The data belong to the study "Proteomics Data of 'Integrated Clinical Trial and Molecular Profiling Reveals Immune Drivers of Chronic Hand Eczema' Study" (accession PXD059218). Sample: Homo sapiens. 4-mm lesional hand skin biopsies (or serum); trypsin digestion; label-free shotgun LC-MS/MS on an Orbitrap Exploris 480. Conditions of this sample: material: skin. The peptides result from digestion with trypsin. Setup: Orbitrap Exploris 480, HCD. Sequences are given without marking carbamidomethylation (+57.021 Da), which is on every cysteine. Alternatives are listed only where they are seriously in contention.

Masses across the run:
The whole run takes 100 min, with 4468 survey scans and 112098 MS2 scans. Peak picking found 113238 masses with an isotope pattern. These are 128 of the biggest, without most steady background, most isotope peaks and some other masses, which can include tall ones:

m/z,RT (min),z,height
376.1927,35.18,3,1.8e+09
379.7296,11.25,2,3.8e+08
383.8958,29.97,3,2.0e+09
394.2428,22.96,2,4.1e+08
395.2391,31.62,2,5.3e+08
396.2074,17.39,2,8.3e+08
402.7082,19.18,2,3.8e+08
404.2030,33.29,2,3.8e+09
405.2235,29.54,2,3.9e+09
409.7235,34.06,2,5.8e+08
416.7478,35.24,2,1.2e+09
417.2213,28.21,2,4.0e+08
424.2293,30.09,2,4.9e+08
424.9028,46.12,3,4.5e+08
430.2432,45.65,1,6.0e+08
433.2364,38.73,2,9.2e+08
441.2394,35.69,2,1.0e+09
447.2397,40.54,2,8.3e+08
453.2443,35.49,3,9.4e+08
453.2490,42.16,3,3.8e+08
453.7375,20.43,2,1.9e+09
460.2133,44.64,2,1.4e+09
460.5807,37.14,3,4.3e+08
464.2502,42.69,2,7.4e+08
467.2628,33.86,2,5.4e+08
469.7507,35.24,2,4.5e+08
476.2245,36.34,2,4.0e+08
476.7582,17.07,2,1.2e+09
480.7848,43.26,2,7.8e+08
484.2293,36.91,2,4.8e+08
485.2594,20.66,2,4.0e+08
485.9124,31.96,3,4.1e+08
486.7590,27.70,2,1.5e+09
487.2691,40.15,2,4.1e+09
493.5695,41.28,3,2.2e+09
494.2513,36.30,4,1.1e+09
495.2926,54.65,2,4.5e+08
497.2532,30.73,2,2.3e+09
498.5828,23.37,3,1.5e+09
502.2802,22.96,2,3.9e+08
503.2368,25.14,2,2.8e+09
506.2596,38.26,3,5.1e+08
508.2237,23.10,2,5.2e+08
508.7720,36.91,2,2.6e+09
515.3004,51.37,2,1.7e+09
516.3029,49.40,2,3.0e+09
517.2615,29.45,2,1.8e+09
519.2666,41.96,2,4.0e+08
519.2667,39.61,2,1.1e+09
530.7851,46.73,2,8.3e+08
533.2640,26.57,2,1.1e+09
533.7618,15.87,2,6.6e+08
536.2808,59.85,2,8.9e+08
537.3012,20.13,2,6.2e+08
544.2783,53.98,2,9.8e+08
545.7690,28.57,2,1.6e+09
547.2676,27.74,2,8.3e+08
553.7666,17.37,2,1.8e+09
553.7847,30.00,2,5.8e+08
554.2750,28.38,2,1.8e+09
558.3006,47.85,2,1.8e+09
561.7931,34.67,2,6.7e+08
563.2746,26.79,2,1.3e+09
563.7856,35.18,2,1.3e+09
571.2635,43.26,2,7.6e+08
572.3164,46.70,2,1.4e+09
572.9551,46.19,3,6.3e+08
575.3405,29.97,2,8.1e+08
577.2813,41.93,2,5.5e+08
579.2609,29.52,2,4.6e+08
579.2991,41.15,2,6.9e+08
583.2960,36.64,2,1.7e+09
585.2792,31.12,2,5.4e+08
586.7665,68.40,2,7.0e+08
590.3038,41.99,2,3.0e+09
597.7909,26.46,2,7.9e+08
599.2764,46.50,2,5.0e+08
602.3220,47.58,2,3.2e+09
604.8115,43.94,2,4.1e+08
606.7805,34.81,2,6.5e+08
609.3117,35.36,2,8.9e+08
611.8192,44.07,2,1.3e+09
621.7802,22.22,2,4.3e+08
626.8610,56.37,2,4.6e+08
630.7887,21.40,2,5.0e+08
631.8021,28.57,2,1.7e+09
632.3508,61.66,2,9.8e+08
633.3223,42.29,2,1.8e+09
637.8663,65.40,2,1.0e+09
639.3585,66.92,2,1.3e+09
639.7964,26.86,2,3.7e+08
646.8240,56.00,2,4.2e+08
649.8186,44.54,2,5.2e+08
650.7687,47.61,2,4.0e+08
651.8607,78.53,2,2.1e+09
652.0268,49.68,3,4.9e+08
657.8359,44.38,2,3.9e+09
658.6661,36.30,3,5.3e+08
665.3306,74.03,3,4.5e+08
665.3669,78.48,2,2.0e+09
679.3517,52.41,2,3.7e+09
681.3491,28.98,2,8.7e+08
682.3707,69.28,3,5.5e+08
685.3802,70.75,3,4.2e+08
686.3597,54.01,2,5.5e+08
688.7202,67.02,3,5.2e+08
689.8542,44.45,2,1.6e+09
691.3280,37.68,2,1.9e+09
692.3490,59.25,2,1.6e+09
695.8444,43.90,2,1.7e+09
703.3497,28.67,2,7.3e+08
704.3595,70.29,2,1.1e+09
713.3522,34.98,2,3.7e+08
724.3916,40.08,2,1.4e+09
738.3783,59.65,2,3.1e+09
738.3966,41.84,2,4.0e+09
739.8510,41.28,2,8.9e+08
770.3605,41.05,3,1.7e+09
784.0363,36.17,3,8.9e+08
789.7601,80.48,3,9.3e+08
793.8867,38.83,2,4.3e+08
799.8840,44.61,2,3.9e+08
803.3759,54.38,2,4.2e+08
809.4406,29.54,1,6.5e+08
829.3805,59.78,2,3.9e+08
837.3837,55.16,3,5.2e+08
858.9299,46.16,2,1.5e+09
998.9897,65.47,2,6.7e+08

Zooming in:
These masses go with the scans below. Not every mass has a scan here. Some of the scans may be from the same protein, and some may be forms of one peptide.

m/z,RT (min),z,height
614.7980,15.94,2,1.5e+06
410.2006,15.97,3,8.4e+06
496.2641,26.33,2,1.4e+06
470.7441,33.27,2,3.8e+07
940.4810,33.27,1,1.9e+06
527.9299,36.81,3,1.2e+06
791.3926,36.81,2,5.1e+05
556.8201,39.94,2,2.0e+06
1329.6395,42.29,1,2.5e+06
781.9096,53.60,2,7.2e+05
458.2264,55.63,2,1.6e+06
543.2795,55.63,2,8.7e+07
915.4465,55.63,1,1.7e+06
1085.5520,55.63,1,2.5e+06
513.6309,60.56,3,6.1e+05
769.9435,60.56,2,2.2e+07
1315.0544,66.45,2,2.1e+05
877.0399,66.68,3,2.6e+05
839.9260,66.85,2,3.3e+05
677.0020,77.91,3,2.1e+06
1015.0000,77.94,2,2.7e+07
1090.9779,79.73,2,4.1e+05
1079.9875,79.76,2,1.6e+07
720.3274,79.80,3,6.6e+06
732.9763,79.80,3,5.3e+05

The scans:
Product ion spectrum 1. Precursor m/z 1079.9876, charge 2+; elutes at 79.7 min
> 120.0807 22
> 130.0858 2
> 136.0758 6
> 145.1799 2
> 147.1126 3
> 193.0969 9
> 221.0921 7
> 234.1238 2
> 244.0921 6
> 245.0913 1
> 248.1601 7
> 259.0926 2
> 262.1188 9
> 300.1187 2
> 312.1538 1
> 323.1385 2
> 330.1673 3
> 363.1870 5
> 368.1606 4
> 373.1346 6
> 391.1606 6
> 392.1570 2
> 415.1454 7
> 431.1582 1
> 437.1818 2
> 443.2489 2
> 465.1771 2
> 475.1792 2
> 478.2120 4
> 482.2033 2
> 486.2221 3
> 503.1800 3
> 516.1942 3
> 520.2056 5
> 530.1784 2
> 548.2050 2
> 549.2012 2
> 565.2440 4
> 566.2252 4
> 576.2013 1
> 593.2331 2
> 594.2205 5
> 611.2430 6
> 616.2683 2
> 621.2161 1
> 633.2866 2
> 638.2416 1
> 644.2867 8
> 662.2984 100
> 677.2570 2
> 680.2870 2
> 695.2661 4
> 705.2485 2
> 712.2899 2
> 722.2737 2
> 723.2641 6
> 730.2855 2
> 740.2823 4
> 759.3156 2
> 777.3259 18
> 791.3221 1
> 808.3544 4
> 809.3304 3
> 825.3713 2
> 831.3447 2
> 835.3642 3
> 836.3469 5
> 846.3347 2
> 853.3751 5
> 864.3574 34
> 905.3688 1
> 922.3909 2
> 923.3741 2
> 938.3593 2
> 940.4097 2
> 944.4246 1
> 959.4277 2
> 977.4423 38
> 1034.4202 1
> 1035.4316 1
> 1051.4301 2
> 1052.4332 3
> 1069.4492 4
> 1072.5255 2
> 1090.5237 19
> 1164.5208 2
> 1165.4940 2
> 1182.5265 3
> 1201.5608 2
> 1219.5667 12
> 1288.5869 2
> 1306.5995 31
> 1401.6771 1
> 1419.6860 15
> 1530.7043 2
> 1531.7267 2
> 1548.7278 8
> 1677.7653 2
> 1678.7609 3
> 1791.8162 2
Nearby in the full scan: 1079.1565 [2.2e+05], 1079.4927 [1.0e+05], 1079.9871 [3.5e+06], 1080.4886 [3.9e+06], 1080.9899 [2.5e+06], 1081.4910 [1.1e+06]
Call: GYFNEELSEILSDPSDDTK - 99%
Fragment assignments: y6 (662.2984); y9 (977.4423); y8 (864.3574); y12 (1306.5995); Imm-F (120.0807); y10 (1090.5237); y7 (777.3259); y13 (1419.6860); y11 (1219.5667); internal FN (262.1188); a2 (193.0969); y14 (1548.7278); y6-18 (644.2867); b2 (221.0921); y2 (248.1601); internal DPSD (415.1454); Imm-Y (136.0758); b5 (611.2430); internal NE (244.0921); internal NEE (373.1346); b6-17 (723.2641); internal FNE (391.1606); y3 (363.1870); b5-17 (594.2205); b7 (853.3751); b7-17 (836.3469); internal FNEE (520.2056); b6 (740.2823); b3 (368.1606); y5 (565.2440); b9 (1069.4492); y4 (478.2120); b10 (1182.5265); y15 isotope (1678.7609); y1 (147.1126); internal NEEL (486.2221); internal PSDDT (516.1942); b7-18 (835.3642); internal ELS (330.1673); y11-18 (1201.5608); b8 (940.4097); y15 (1677.7653); b10-17 (1165.4940); b6-18 (722.2737); b10-18 (1164.5208); b8-17 (923.3741); y9-18 (959.4277); b9-18 (1051.4301); y14-18 (1530.7043); y12-18 (1288.5869); b4 (482.2033); a7 (825.3713); y7-18 (759.3156); b5-18 (593.2331); internal FN-28 (234.1238); y16 (1791.8162); internal LSEI (443.2489); internal EE (259.0926); internal SDP (300.1187); b8-18 (922.3909); b4-17 (465.1771); a6 (712.2899); y1-17 (130.0858); internal ELS-18 (312.1538); y13-18 (1401.6771)

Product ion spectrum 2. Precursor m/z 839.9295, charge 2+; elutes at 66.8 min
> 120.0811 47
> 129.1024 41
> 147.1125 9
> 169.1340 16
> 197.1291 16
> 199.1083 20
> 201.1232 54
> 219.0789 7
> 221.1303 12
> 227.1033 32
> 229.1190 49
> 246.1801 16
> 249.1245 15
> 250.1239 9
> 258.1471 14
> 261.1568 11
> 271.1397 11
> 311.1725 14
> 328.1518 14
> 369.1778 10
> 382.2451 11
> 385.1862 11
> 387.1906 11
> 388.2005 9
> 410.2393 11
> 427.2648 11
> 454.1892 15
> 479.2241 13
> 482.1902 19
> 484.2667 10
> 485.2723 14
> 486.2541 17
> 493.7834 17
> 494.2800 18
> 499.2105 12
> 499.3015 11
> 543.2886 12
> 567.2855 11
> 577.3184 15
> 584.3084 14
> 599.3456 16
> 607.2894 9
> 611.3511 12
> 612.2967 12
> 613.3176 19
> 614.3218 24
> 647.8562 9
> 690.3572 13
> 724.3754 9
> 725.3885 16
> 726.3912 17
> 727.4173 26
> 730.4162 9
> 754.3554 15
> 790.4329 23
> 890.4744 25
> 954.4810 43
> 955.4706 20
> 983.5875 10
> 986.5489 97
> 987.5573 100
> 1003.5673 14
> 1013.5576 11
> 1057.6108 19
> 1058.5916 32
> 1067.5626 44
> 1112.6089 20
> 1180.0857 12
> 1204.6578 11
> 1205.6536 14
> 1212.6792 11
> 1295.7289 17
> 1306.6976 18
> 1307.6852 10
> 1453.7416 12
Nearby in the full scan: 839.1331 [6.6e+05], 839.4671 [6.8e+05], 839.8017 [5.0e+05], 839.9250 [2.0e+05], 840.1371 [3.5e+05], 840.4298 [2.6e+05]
Call: PETGNIISLFQAM[Oxidation]NK - 99%
Fragment assignments: Imm-F (120.0811); y9 (1067.5626); y8 (954.4810); y1-18 (129.1024); b2 (227.1033); y8-64 (890.4744); a2 (199.1083); b5-17 (482.1902); b7 (725.3885); y6 (754.3554); b3 (328.1518); y9-64 (1003.5673); a6 (584.3084); y4 (479.2241); y6-64 (690.3572); b5 (499.2105); y5-64 (543.2886); b6 (612.2967); y2 (261.1568); y5 (607.2894); y1 (147.1125); y11^2 (647.8562)

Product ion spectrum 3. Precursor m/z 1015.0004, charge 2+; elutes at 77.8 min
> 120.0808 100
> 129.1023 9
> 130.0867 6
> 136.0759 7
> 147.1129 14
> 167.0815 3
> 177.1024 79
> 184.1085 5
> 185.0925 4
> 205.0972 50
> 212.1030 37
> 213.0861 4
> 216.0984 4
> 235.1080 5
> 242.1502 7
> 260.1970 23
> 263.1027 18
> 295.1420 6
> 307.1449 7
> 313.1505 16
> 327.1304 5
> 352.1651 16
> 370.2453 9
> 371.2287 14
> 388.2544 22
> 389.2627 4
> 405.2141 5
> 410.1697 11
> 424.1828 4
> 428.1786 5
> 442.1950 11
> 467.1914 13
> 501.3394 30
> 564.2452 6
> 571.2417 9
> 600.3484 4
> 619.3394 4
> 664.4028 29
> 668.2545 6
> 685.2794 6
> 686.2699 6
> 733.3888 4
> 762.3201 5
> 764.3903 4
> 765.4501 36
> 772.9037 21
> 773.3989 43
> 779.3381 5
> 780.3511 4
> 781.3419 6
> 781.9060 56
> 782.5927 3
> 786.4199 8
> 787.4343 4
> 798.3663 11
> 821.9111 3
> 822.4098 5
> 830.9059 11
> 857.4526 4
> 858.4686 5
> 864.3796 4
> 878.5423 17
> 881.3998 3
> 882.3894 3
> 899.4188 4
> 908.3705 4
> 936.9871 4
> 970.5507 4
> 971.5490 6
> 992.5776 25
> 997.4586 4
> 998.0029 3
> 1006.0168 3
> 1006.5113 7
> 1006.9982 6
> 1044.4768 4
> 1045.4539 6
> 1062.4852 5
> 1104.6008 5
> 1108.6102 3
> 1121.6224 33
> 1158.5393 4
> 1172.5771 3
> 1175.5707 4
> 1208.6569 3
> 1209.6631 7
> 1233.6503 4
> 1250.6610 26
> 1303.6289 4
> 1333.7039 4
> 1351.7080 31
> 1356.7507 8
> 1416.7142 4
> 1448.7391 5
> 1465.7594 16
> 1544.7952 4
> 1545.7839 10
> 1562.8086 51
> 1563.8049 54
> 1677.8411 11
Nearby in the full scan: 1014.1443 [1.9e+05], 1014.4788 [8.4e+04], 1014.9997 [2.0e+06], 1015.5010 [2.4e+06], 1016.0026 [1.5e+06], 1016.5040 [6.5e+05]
Call: GFFDPNTEENLTYLQLK - 99%
Fragment assignments: Imm-F (120.0808); a2 (177.1024); y13^2 (781.9060); y13 isotope (1563.8049); y13 (1562.8086); b2 (205.0972); y13-17^2 (773.3989); internal PN (212.1030); y6 (765.4501); y9 (1121.6224); y11 (1351.7080); y4 (501.3394); y5 (664.4028); y10 (1250.6610); y8 (992.5776); y2 (260.1970); y3 (388.2544); y13-18^2 (772.9037); internal FD (263.1027); y7 (878.5423); b3 (352.1651); y12 (1465.7594); internal PNT (313.1505); y1 (147.1129); y3-17 (371.2287); b4 (467.1914); y14 (1677.8411); internal PNTE (442.1950); y14-17^2 (830.9059); internal FFD (410.1697); y13-17 (1545.7839); y1-18 (129.1023); y3-18 (370.2453); internal LQ (242.1502); Imm-Y (136.0759); b5 (564.2452); internal PNTEEN (685.2794); internal FF (295.1420); y1-17 (130.0867); y12-17 (1448.7391); internal DPNT (428.1786); internal FD-28 (235.1080); internal PN-28 (184.1085); b7 (779.3381); internal DPN (327.1304); y9-17 (1104.6008); internal YLQ (405.2141); internal DP (213.0861); b8 (908.3705); y11-18 (1333.7039); y13-18 (1544.7952); internal DP-28 (185.0925); internal NT (216.0984)

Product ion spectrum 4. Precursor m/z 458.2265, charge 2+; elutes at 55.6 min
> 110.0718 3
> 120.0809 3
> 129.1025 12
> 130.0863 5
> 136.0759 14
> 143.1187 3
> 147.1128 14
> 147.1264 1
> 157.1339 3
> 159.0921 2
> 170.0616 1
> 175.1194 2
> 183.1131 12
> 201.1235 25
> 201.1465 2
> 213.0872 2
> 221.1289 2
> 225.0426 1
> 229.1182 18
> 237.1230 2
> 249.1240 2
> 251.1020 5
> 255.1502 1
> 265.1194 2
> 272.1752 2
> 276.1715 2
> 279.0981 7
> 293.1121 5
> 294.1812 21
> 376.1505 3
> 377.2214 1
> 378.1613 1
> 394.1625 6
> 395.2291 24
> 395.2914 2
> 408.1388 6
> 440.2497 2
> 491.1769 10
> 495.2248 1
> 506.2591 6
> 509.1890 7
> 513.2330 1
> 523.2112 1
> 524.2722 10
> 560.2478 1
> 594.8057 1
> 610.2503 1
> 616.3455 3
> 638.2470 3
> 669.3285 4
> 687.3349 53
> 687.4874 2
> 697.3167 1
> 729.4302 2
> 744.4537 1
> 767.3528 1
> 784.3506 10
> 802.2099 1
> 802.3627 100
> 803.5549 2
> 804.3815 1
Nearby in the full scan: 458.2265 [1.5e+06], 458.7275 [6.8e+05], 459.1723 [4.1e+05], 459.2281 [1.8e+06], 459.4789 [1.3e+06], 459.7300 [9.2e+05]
Call: IDYETFK - 99%
Fragment assignments: y6 (802.3627); y5 (687.3349); a2 (201.1235); y3 (395.2291); y2 (294.1812); b2 (229.1182); Imm-Y (136.0759); y1 (147.1128); y1-18 (129.1025); y6-18 (784.3506); y4 (524.2722); internal DY (279.0981); internal DYET (509.1890); internal YET (394.1625); internal DYE (408.1388); y4-18 (506.2591); internal YE (293.1121); internal DY-28 (251.1020); y1-17 (130.0863); y5-18 (669.3285); internal YET-18 (376.1505); Imm-F (120.0809); internal TF-28 (221.1289); internal TF (249.1240); y2-18 (276.1715); internal YE-28 (265.1194); y3-18 (377.2214)

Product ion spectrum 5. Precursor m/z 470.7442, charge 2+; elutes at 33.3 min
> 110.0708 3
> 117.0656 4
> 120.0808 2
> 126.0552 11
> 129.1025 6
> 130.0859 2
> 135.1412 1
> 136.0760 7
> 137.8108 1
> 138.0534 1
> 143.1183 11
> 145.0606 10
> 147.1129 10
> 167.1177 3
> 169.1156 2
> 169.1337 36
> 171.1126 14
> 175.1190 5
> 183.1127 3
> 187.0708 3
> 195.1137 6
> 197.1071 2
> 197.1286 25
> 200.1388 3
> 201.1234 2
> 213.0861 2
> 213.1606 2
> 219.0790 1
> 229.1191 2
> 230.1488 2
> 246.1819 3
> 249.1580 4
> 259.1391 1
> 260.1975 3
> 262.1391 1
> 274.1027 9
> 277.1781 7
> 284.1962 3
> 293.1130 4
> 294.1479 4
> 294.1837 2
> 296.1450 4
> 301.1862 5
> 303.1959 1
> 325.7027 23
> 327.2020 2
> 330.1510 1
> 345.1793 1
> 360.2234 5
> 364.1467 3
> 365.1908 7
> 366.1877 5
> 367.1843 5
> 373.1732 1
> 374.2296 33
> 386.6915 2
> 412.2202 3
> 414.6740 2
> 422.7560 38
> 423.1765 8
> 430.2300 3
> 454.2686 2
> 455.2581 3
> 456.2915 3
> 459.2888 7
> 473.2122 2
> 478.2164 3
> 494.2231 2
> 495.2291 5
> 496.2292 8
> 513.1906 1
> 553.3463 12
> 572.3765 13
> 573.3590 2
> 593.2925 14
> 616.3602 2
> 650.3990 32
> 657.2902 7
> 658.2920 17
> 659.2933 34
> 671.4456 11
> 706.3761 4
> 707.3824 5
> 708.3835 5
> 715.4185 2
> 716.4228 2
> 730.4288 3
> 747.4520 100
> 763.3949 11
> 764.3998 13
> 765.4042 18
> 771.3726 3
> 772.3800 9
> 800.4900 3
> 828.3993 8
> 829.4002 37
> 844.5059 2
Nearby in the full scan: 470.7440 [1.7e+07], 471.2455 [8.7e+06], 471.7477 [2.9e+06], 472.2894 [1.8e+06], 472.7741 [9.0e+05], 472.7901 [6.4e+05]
Call: LGIYEAM[Oxidation]K - 90%
Fragment assignments: b2 (171.1126); y5-64 (593.2925); y7-64 (763.3949); a2 (143.1183); y1 (147.1129); Imm-Y (136.0760); y5 (657.2902); y1-18 (129.1025); y3-64 (301.1862); y6-64 (706.3761); y2 (294.1479); b3 (284.1962); y4-64 (430.2300); y4 (494.2231); y1-17 (130.0859); y2-64 (230.1488)

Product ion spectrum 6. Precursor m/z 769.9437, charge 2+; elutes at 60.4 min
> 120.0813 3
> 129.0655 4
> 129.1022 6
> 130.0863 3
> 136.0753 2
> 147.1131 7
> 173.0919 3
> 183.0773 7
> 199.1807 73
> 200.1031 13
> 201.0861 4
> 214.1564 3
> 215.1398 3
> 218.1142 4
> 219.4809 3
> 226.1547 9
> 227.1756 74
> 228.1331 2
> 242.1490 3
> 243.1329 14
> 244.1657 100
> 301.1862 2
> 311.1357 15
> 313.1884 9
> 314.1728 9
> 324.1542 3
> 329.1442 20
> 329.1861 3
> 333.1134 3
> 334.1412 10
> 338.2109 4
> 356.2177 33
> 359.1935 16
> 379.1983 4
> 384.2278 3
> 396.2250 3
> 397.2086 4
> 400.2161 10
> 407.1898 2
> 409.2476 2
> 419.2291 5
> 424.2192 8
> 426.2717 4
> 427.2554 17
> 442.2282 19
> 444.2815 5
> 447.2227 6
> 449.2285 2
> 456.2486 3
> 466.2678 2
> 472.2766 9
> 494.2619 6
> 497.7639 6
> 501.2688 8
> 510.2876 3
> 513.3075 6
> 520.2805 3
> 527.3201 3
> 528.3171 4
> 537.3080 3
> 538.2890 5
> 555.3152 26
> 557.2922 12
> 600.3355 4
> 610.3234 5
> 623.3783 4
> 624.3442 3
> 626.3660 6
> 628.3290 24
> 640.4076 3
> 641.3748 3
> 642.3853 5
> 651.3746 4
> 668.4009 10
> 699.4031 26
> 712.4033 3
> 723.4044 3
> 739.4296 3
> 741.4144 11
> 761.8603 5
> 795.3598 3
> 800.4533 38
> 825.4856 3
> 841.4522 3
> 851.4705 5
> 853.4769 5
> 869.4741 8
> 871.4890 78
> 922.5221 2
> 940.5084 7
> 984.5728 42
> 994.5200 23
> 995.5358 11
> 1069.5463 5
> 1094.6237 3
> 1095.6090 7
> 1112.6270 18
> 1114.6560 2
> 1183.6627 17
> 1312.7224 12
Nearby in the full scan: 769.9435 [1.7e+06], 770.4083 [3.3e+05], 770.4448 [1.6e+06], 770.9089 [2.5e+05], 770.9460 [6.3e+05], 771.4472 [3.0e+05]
Call: LLEAQIATGGIIDPK - 99%
Fragment assignments: y2 (244.1657); y9 (871.4890); b2 (227.1756); a2 (199.1807); y10 (984.5728); y8 (800.4533); b3 (356.2177); b5 (555.3152); y7 (699.4031); internal EAQ (329.1442); internal LEAQ (442.2282); y11 (1112.6270); y12 (1183.6627); b4 (427.2554); y3 (359.1935); internal EAQ-18 (311.1357); internal LE (243.1329); internal AQ (200.1031); y13 (1312.7224); b6 (668.4009); y2-18 (226.1547); internal LEA (314.1728); y4 (472.2766); internal AQI (313.1884); internal EA-18 (183.0773); y1 (147.1131); y11-17 (1095.6090); y1-18 (129.1022); y6 (642.3853); b5-17 (538.2890); y9-18 (853.4769); internal EA (201.0861); b6-17 (651.3746); b3-18 (338.2109); internal AT (173.0919); internal QI-28 (214.1564); a6 (640.4076); b7 (739.4296); y11-18 (1094.6237); internal QI (242.1490); b5-18 (537.3080); internal LE-28 (215.1398); y1-17 (130.0863); a5 (527.3201); internal GGI (228.1331); b4-18 (409.2476)
Likely co-fragmented peptide: AFDLVPPEAVPEQK, 2+, precursor 770.41. Ions: b3 (334.1412); b4 (447.2227); y4 (501.2688); y5 (600.3355); y9 (994.5200)

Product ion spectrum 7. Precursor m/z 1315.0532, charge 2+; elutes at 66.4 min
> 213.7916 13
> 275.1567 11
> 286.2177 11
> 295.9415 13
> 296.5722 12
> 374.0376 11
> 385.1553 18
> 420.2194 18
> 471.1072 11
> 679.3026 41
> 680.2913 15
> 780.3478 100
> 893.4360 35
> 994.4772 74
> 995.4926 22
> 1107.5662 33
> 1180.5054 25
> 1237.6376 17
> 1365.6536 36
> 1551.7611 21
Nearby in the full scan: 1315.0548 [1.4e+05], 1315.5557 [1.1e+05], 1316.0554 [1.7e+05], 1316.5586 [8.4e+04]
Call: ELCEQECEWEEITITGSDGSTR - 90%
Fragment assignments: y8 (780.3478); y10 (994.4772); y7 (679.3026); y13 (1365.6536); y9 (893.4360); y11 (1107.5662); y4 (420.2194); b3-18 (385.1553)

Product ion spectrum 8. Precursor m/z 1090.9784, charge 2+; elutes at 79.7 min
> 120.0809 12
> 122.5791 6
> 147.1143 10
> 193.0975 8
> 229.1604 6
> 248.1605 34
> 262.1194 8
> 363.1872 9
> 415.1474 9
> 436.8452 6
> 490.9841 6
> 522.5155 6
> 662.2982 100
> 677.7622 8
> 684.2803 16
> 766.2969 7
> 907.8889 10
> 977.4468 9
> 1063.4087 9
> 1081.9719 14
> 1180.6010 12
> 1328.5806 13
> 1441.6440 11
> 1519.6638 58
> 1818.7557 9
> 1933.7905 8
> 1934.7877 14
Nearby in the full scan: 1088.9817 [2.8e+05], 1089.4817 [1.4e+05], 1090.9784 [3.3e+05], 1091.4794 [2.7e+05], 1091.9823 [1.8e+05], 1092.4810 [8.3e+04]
Call: GYFNEELSEILSDPSDDTK with a sodium ion in place of a proton (+21.982 Da); the site is not settled - 40%; alternatively another sequence or form - 60%
Fragment assignments: y6 (662.2982); b13 (1519.6638); y2 (248.1605); p-18^2 (1081.9719); b17 isotope (1934.7877); y12 (1328.5806); Imm-F (120.0809); y13 (1441.6440); y1 (147.1143); y3 (363.1872); y9 (977.4468); internal DPSD (415.1474); b16 (1818.7557); b17 (1933.7905); internal FN (262.1194); a2 (193.0975)

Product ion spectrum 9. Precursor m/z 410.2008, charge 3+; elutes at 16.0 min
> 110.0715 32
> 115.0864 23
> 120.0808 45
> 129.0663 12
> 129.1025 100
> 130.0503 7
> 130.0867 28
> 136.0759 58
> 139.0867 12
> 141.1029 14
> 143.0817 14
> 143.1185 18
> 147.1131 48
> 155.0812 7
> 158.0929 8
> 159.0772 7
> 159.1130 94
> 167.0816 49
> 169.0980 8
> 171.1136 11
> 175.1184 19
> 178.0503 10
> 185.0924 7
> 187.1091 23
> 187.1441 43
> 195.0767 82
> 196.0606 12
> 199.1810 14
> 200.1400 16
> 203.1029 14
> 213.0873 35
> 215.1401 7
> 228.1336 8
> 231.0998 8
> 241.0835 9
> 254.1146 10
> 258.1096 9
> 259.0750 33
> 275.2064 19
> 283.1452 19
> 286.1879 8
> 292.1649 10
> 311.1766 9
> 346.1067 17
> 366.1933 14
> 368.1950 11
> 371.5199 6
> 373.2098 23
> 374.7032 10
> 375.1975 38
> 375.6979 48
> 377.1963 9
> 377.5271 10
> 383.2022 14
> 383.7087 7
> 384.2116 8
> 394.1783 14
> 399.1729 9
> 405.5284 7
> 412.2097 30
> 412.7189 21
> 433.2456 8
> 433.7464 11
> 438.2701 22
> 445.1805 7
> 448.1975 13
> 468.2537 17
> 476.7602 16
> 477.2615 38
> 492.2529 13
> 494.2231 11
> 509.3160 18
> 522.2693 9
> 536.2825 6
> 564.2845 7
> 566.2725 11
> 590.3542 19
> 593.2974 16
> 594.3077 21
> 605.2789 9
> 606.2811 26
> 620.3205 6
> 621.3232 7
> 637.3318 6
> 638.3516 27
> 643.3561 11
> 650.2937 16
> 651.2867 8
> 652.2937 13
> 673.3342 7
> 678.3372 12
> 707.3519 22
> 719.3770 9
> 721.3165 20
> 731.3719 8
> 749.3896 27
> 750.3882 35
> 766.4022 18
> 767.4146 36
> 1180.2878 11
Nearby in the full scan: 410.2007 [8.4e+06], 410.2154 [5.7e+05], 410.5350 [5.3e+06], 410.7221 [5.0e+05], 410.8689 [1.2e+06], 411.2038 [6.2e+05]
Call: EM[Oxidation]SVQEAYKK - 99%
Fragment assignments: y1-18 (129.1025); Imm-Y (136.0759); y1 (147.1131); y6-17^2 (375.1975); b2-64 (213.0873); b2-18 (259.0750); y1-17 (130.0867); y5 (638.3516); y6-17 (749.3896); y3 (438.2701); y2 (275.2064); y6 (766.4022); y4 (509.3160); b3-18 (346.1067); y8-17^2 (468.2537); y8^2 (476.7602); y6-18^2 (374.7032); y7^2 (433.2456); b4-18 (445.1805); y6^2 (383.7087); y5-17 (621.3232)

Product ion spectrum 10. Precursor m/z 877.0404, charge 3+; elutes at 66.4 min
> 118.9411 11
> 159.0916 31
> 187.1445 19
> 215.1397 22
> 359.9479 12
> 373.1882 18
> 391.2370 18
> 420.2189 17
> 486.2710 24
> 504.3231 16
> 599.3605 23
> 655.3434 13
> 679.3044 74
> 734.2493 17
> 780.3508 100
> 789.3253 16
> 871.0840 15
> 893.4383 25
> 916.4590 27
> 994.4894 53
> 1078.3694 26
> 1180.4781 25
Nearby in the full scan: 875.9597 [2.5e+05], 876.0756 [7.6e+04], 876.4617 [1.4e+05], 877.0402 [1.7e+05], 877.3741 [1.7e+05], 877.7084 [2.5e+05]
Same neutral mass as scan 7, in a different charge state and at about the same time. Shared peaks include that scan's y4, y7, y8, y9 and y10.
Call: ELCEQECEWEEITITGSDGSTR - 90%
Fragment assignments: y8 (780.3508); y7 (679.3044); y10 (994.4894); Imm-W (159.0916); b8 (1078.3694); y9 (893.4383); a2 (215.1397); y4 (420.2189)

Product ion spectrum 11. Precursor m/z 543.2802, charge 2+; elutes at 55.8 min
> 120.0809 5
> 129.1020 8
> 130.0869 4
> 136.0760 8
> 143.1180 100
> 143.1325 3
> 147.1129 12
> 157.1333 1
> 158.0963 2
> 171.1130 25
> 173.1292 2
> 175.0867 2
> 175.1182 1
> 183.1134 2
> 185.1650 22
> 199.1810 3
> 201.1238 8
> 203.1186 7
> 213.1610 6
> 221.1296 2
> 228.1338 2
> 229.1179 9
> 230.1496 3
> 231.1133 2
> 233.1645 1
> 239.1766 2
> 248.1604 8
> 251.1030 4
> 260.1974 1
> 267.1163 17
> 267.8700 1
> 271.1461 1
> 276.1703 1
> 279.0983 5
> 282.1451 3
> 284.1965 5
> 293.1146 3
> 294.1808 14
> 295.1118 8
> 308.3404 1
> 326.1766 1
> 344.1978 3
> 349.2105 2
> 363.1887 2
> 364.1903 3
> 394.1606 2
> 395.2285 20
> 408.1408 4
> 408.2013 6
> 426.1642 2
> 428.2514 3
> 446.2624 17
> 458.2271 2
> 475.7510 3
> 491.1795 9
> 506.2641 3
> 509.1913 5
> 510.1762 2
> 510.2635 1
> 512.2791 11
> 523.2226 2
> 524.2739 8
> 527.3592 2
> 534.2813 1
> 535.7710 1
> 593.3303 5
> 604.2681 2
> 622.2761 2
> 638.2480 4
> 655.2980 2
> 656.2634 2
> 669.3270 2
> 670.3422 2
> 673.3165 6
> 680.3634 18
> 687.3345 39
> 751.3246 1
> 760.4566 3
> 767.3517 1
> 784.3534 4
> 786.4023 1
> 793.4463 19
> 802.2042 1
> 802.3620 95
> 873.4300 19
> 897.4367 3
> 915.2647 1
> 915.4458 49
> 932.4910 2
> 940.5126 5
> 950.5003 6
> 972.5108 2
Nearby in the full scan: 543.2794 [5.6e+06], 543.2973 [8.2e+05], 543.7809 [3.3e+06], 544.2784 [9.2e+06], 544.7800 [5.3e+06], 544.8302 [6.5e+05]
Against scan 4, the neutral mass is about 170.11 Da heavier. The two peak together, so the shorter may have broken off the longer in the ion source. Recurring here: that scan's y1, y2, y3, y4, y5 and y6.
Call: GLIDYETFK - 99%
Fragment assignments: a2 (143.1180); y6 (802.3620); y7 (915.4458); y5 (687.3345); b2 (171.1130); y3 (395.2285); y2 (294.1808); y1 (147.1129); internal ID (229.1179); Imm-Y (136.0760); y4 (524.2739); y1-18 (129.1020); internal ID-28 (201.1238); b6-18 (673.3165); internal DY (279.0983); b3 (284.1965); internal DYET (509.1913); Imm-F (120.0809); internal DYE (408.1408); y6-18 (784.3534); internal DY-28 (251.1030); y1-17 (130.0869); y4-18 (506.2641); y7-18 (897.4367); internal YE (293.1146); y7^2 (458.2271); y5-18 (669.3270); internal YET (394.1606); y2-18 (276.1703)
Likely co-fragmented peptide: M[Oxidation]FLSFPTTK, 2+, precursor 544.28. Ions: y2 (248.1604); b2 (295.1118); y3 (349.2105); y4 (446.2624); y5 (593.3303); y6 (680.3634); y7 (793.4463); y8 (940.5126)

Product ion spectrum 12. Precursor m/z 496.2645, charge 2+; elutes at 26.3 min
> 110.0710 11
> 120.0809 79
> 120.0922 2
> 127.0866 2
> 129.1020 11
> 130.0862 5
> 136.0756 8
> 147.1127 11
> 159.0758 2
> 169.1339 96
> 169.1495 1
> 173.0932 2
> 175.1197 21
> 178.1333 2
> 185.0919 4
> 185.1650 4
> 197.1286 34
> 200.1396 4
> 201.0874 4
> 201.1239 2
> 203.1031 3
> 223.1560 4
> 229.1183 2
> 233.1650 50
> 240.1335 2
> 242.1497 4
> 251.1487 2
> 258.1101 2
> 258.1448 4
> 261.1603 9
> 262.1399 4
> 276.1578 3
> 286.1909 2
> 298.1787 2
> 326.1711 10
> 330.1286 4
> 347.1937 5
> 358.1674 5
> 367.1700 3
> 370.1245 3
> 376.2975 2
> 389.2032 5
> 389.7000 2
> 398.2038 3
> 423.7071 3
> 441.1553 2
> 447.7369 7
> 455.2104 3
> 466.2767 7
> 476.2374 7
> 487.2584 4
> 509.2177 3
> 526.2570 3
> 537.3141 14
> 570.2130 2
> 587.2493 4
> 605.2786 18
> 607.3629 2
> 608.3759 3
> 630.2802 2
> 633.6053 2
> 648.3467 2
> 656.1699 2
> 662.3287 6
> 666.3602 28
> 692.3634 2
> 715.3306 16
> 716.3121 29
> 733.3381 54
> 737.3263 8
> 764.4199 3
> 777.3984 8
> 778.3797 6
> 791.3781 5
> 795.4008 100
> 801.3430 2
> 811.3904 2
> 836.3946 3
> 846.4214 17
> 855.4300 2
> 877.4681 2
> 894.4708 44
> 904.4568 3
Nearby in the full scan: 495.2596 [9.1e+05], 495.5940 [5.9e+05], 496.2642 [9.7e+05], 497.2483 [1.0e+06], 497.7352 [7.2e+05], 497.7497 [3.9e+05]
Call: PVEEAYKR - 99%
Fragment assignments: y6 (795.4008); a2 (169.1339); y7 (894.4708); b2 (197.1286); y5 (666.3602); y1 (175.1197); y4 (537.3141); b3 (326.1711); Imm-Y (136.0756); y6-18 (777.3984); y3 (466.2767); y7^2 (447.7369); y6-17 (778.3797); y6-18^2 (389.2032); p-18^2 (487.2584); internal EA (201.0874); internal EEA (330.1286); y6^2 (398.2038); b4 (455.2104); b5 (526.2570); internal VE (229.1183); internal VE-28 (201.1239); y5-18 (648.3467); internal EA-28 (173.0932); a3 (298.1787); y2-17 (286.1909)

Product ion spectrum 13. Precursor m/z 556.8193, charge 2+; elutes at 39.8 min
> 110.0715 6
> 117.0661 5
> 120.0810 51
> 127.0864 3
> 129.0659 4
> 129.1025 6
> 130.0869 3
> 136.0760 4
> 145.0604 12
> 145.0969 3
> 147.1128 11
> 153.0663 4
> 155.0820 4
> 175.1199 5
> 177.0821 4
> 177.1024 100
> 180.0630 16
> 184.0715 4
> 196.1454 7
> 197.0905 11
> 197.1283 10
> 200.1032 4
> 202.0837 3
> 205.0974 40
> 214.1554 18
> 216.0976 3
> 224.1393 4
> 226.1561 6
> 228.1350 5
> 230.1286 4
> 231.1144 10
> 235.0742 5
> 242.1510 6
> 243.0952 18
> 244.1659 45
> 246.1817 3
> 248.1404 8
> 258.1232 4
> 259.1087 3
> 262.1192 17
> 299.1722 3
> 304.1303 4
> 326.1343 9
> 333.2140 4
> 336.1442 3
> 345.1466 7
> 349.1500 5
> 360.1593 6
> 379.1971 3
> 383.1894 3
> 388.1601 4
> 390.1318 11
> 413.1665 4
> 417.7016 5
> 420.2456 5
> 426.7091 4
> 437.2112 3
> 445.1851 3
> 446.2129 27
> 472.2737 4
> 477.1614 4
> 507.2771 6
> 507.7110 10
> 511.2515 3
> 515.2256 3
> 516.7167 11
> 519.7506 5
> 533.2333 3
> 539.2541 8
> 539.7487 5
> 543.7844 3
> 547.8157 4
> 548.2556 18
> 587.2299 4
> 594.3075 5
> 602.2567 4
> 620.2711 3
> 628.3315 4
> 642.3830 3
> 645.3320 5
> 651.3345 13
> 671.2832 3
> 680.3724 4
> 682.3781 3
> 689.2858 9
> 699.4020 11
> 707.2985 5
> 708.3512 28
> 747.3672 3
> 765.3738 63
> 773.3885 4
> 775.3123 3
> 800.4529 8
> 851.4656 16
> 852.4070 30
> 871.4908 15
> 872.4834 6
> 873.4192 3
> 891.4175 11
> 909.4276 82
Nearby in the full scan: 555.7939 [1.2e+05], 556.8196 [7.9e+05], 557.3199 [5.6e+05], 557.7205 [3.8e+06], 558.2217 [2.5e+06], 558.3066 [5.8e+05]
Compared with scan 6, this peptide measures about 426.25 Da lighter. The peaks in common include scan 6's y1, y2, y4, y6, y7, y8 and y9. Shifted by that mass: scan 6's b6 to 242.1510 (b2 here).
Call: QIATGGIIDPK - 90%
Fragment assignments: y2 (244.1659); a2 (214.1554); b9-18 (851.4656); y9 (871.4908); y1 (147.1128); y7 (699.4020); y8 (800.4529); y1-18 (129.1025); b2 (242.1510); y2-18 (226.1561); p-18^2 (547.8157); b2-18 (224.1393); y4 (472.2737); y7-17 (682.3781); b6-17 (511.2515); y1-17 (130.0869); y6 (642.3830)

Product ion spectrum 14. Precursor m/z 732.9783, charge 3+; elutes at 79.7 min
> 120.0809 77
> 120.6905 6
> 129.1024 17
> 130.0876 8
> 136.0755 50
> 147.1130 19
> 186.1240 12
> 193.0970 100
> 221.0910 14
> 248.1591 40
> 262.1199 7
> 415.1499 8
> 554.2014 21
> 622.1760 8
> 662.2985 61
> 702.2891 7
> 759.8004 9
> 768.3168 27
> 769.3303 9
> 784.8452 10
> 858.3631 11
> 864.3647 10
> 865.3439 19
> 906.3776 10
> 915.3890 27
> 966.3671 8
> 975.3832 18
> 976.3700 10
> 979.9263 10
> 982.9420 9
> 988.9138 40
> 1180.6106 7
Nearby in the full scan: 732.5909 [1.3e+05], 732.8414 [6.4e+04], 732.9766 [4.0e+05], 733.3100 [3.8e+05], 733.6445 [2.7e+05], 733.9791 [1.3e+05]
Call: GYFNEELSEILSDPSDDTK with a potassium ion in place of a proton (+37.956 Da); the site is not settled - 40%; alternatively another sequence or form - 60%
Fragment assignments: a2 (193.0970); Imm-F (120.0809); y6 (662.2985); Imm-Y (136.0755); y2 (248.1591); y17^2 (988.9138); y16^2 (915.3890); y1 (147.1130); y1-18 (129.1024); b2 (221.0910); y15^2 (858.3631); y17-18^2 (979.9263); y8 (864.3647); y16-18^2 (906.3776); y1-17 (130.0876); internal FN (262.1199)

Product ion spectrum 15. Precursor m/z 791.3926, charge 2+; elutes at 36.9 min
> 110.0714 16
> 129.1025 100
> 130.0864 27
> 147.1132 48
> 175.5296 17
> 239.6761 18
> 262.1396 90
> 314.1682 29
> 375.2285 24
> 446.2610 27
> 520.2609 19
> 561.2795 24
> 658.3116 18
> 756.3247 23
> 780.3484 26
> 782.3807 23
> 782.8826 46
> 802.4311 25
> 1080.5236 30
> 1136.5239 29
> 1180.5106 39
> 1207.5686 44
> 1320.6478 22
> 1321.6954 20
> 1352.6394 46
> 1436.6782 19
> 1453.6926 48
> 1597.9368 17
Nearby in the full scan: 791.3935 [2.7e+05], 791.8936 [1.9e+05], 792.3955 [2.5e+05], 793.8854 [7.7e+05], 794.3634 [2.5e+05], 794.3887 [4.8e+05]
Call: KTGSQYDIQDAIDK - 99%
Fragment assignments: y1-18 (129.1025); y2 (262.1396); y1 (147.1132); y13 (1453.6926); p-17^2 (782.8826); y12 (1352.6394); b11 (1207.5686); y9 (1080.5236); b10 (1136.5239); y4 (446.2610); y1-17 (130.0864); b7 (780.3484); y7 (802.4311); y3 (375.2285); p-18^2 (782.3807); b12 (1320.6478); y13-17 (1436.6782)

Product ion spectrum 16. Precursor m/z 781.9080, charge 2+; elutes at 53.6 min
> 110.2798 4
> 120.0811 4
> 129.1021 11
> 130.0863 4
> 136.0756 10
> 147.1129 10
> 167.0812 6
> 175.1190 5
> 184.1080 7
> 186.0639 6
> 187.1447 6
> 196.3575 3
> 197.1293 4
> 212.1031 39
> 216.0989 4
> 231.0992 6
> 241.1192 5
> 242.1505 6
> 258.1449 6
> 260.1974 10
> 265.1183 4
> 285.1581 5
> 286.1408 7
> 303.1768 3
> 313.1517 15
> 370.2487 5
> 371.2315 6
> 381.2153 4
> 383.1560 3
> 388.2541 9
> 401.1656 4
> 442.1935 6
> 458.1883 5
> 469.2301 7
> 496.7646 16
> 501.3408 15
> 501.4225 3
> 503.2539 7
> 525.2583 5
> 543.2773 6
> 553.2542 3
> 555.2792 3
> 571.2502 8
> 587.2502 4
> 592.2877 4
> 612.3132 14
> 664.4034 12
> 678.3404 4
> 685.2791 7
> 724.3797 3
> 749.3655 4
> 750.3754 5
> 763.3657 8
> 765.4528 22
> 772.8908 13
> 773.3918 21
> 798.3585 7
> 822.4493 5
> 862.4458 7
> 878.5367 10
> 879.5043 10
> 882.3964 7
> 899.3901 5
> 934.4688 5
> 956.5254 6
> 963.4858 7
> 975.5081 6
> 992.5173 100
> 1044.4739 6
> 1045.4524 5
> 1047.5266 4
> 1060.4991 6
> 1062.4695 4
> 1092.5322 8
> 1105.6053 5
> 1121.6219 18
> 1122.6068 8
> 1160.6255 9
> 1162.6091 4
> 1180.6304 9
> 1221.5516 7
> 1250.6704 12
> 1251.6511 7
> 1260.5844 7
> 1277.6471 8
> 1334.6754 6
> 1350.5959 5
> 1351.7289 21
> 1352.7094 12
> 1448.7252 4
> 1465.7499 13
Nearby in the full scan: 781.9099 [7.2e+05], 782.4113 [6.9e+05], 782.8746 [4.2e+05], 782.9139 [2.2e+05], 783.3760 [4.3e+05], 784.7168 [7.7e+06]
Compared with scan 3, this peptide measures about 466.18 Da lighter. Shared peaks include scan 3's y3, y4, y5, y6, y7, y9, y10 and y12. Shifted by that mass: that scan's b7 to 313.1517 (b3 here), b8 to 442.1935 (b4 here).
Call: PNTEENLTYLQLK - 99%
Fragment assignments: b2 (212.1031); y6 (765.4528); p-17^2 (773.3918); y9 (1121.6219); y4 (501.3408); b3 (313.1517); y12 (1465.7499); y10 (1250.6704); y5 (664.4034); y1-18 (129.1021); y2 (260.1974); Imm-Y (136.0756); y1 (147.1129); y7 (878.5367); y3 (388.2541); b6 (685.2791); a2 (184.1080); b7 (798.3585); b4 (442.1935); internal TE (231.0992); internal LQ (242.1505); b9-18 (1044.4739); y3-17 (371.2315); y11-17 (1334.6754); b9-17 (1045.4524); a3 (285.1581); y1-17 (130.0863); y12-17 (1448.7252); b9 (1062.4695); internal NT (216.0989); internal TY (265.1183); y12-18^2 (724.3797)

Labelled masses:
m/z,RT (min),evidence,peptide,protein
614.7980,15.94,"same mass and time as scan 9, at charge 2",EM[Oxidation]SVQEAYKK,DSP
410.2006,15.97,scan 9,EM[Oxidation]SVQEAYKK,DSP
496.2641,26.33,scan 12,PVEEAYKR,DSP
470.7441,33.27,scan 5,LGIYEAM[Oxidation]K,DSP
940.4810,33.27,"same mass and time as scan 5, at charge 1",LGIYEAM[Oxidation]K,DSP
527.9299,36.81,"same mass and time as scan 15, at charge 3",KTGSQYDIQDAIDK,DSP
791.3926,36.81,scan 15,KTGSQYDIQDAIDK,DSP
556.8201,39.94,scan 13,QIATGGIIDPK,DSP
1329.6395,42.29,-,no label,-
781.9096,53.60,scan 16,PNTEENLTYLQLK,DSP
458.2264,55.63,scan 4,IDYETFK,DSP
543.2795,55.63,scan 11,GLIDYETFK,DSP
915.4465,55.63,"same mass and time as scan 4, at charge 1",IDYETFK,DSP
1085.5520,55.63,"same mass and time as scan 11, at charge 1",GLIDYETFK,DSP
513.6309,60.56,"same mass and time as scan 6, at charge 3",LLEAQIATGGIIDPK,DSP
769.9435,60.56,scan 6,LLEAQIATGGIIDPK,DSP
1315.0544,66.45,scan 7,ELCEQECEWEEITITGSDGSTR,DSP
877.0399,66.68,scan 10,ELCEQECEWEEITITGSDGSTR,DSP
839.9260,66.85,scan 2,PETGNIISLFQAM[Oxidation]NK,DSP
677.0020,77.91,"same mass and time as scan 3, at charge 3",GFFDPNTEENLTYLQLK,DSP
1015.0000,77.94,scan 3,GFFDPNTEENLTYLQLK,DSP
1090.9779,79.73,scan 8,GYFNEELSEILSDPSDDTK with a sodium ion in place of a proton (+21.982 Da); the site is not settled (only a guess),"DSP, if the peptide is right"
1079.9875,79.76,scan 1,GYFNEELSEILSDPSDDTK,DSP
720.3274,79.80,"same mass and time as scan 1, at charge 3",GYFNEELSEILSDPSDDTK,DSP
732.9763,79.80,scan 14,GYFNEELSEILSDPSDDTK + a potassium ion in place of a proton (+37.956 Da) (site open) (only a guess),"DSP, if the peptide is right"

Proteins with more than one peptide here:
- Scans 1, 2, 3, 4, 5, 6, 7, 9, 10, 11, 12, 13, 15 and 16: 13 peptides of Desmoplakin (DSP, P15924). These scans cover residues 2272-2279, 2311-2318, 2342-2356, 2367-2381, 2395-2430, 2476-2516 and 2523-2536 of its 2871 residues. Scans 8 and 14 may belong here too.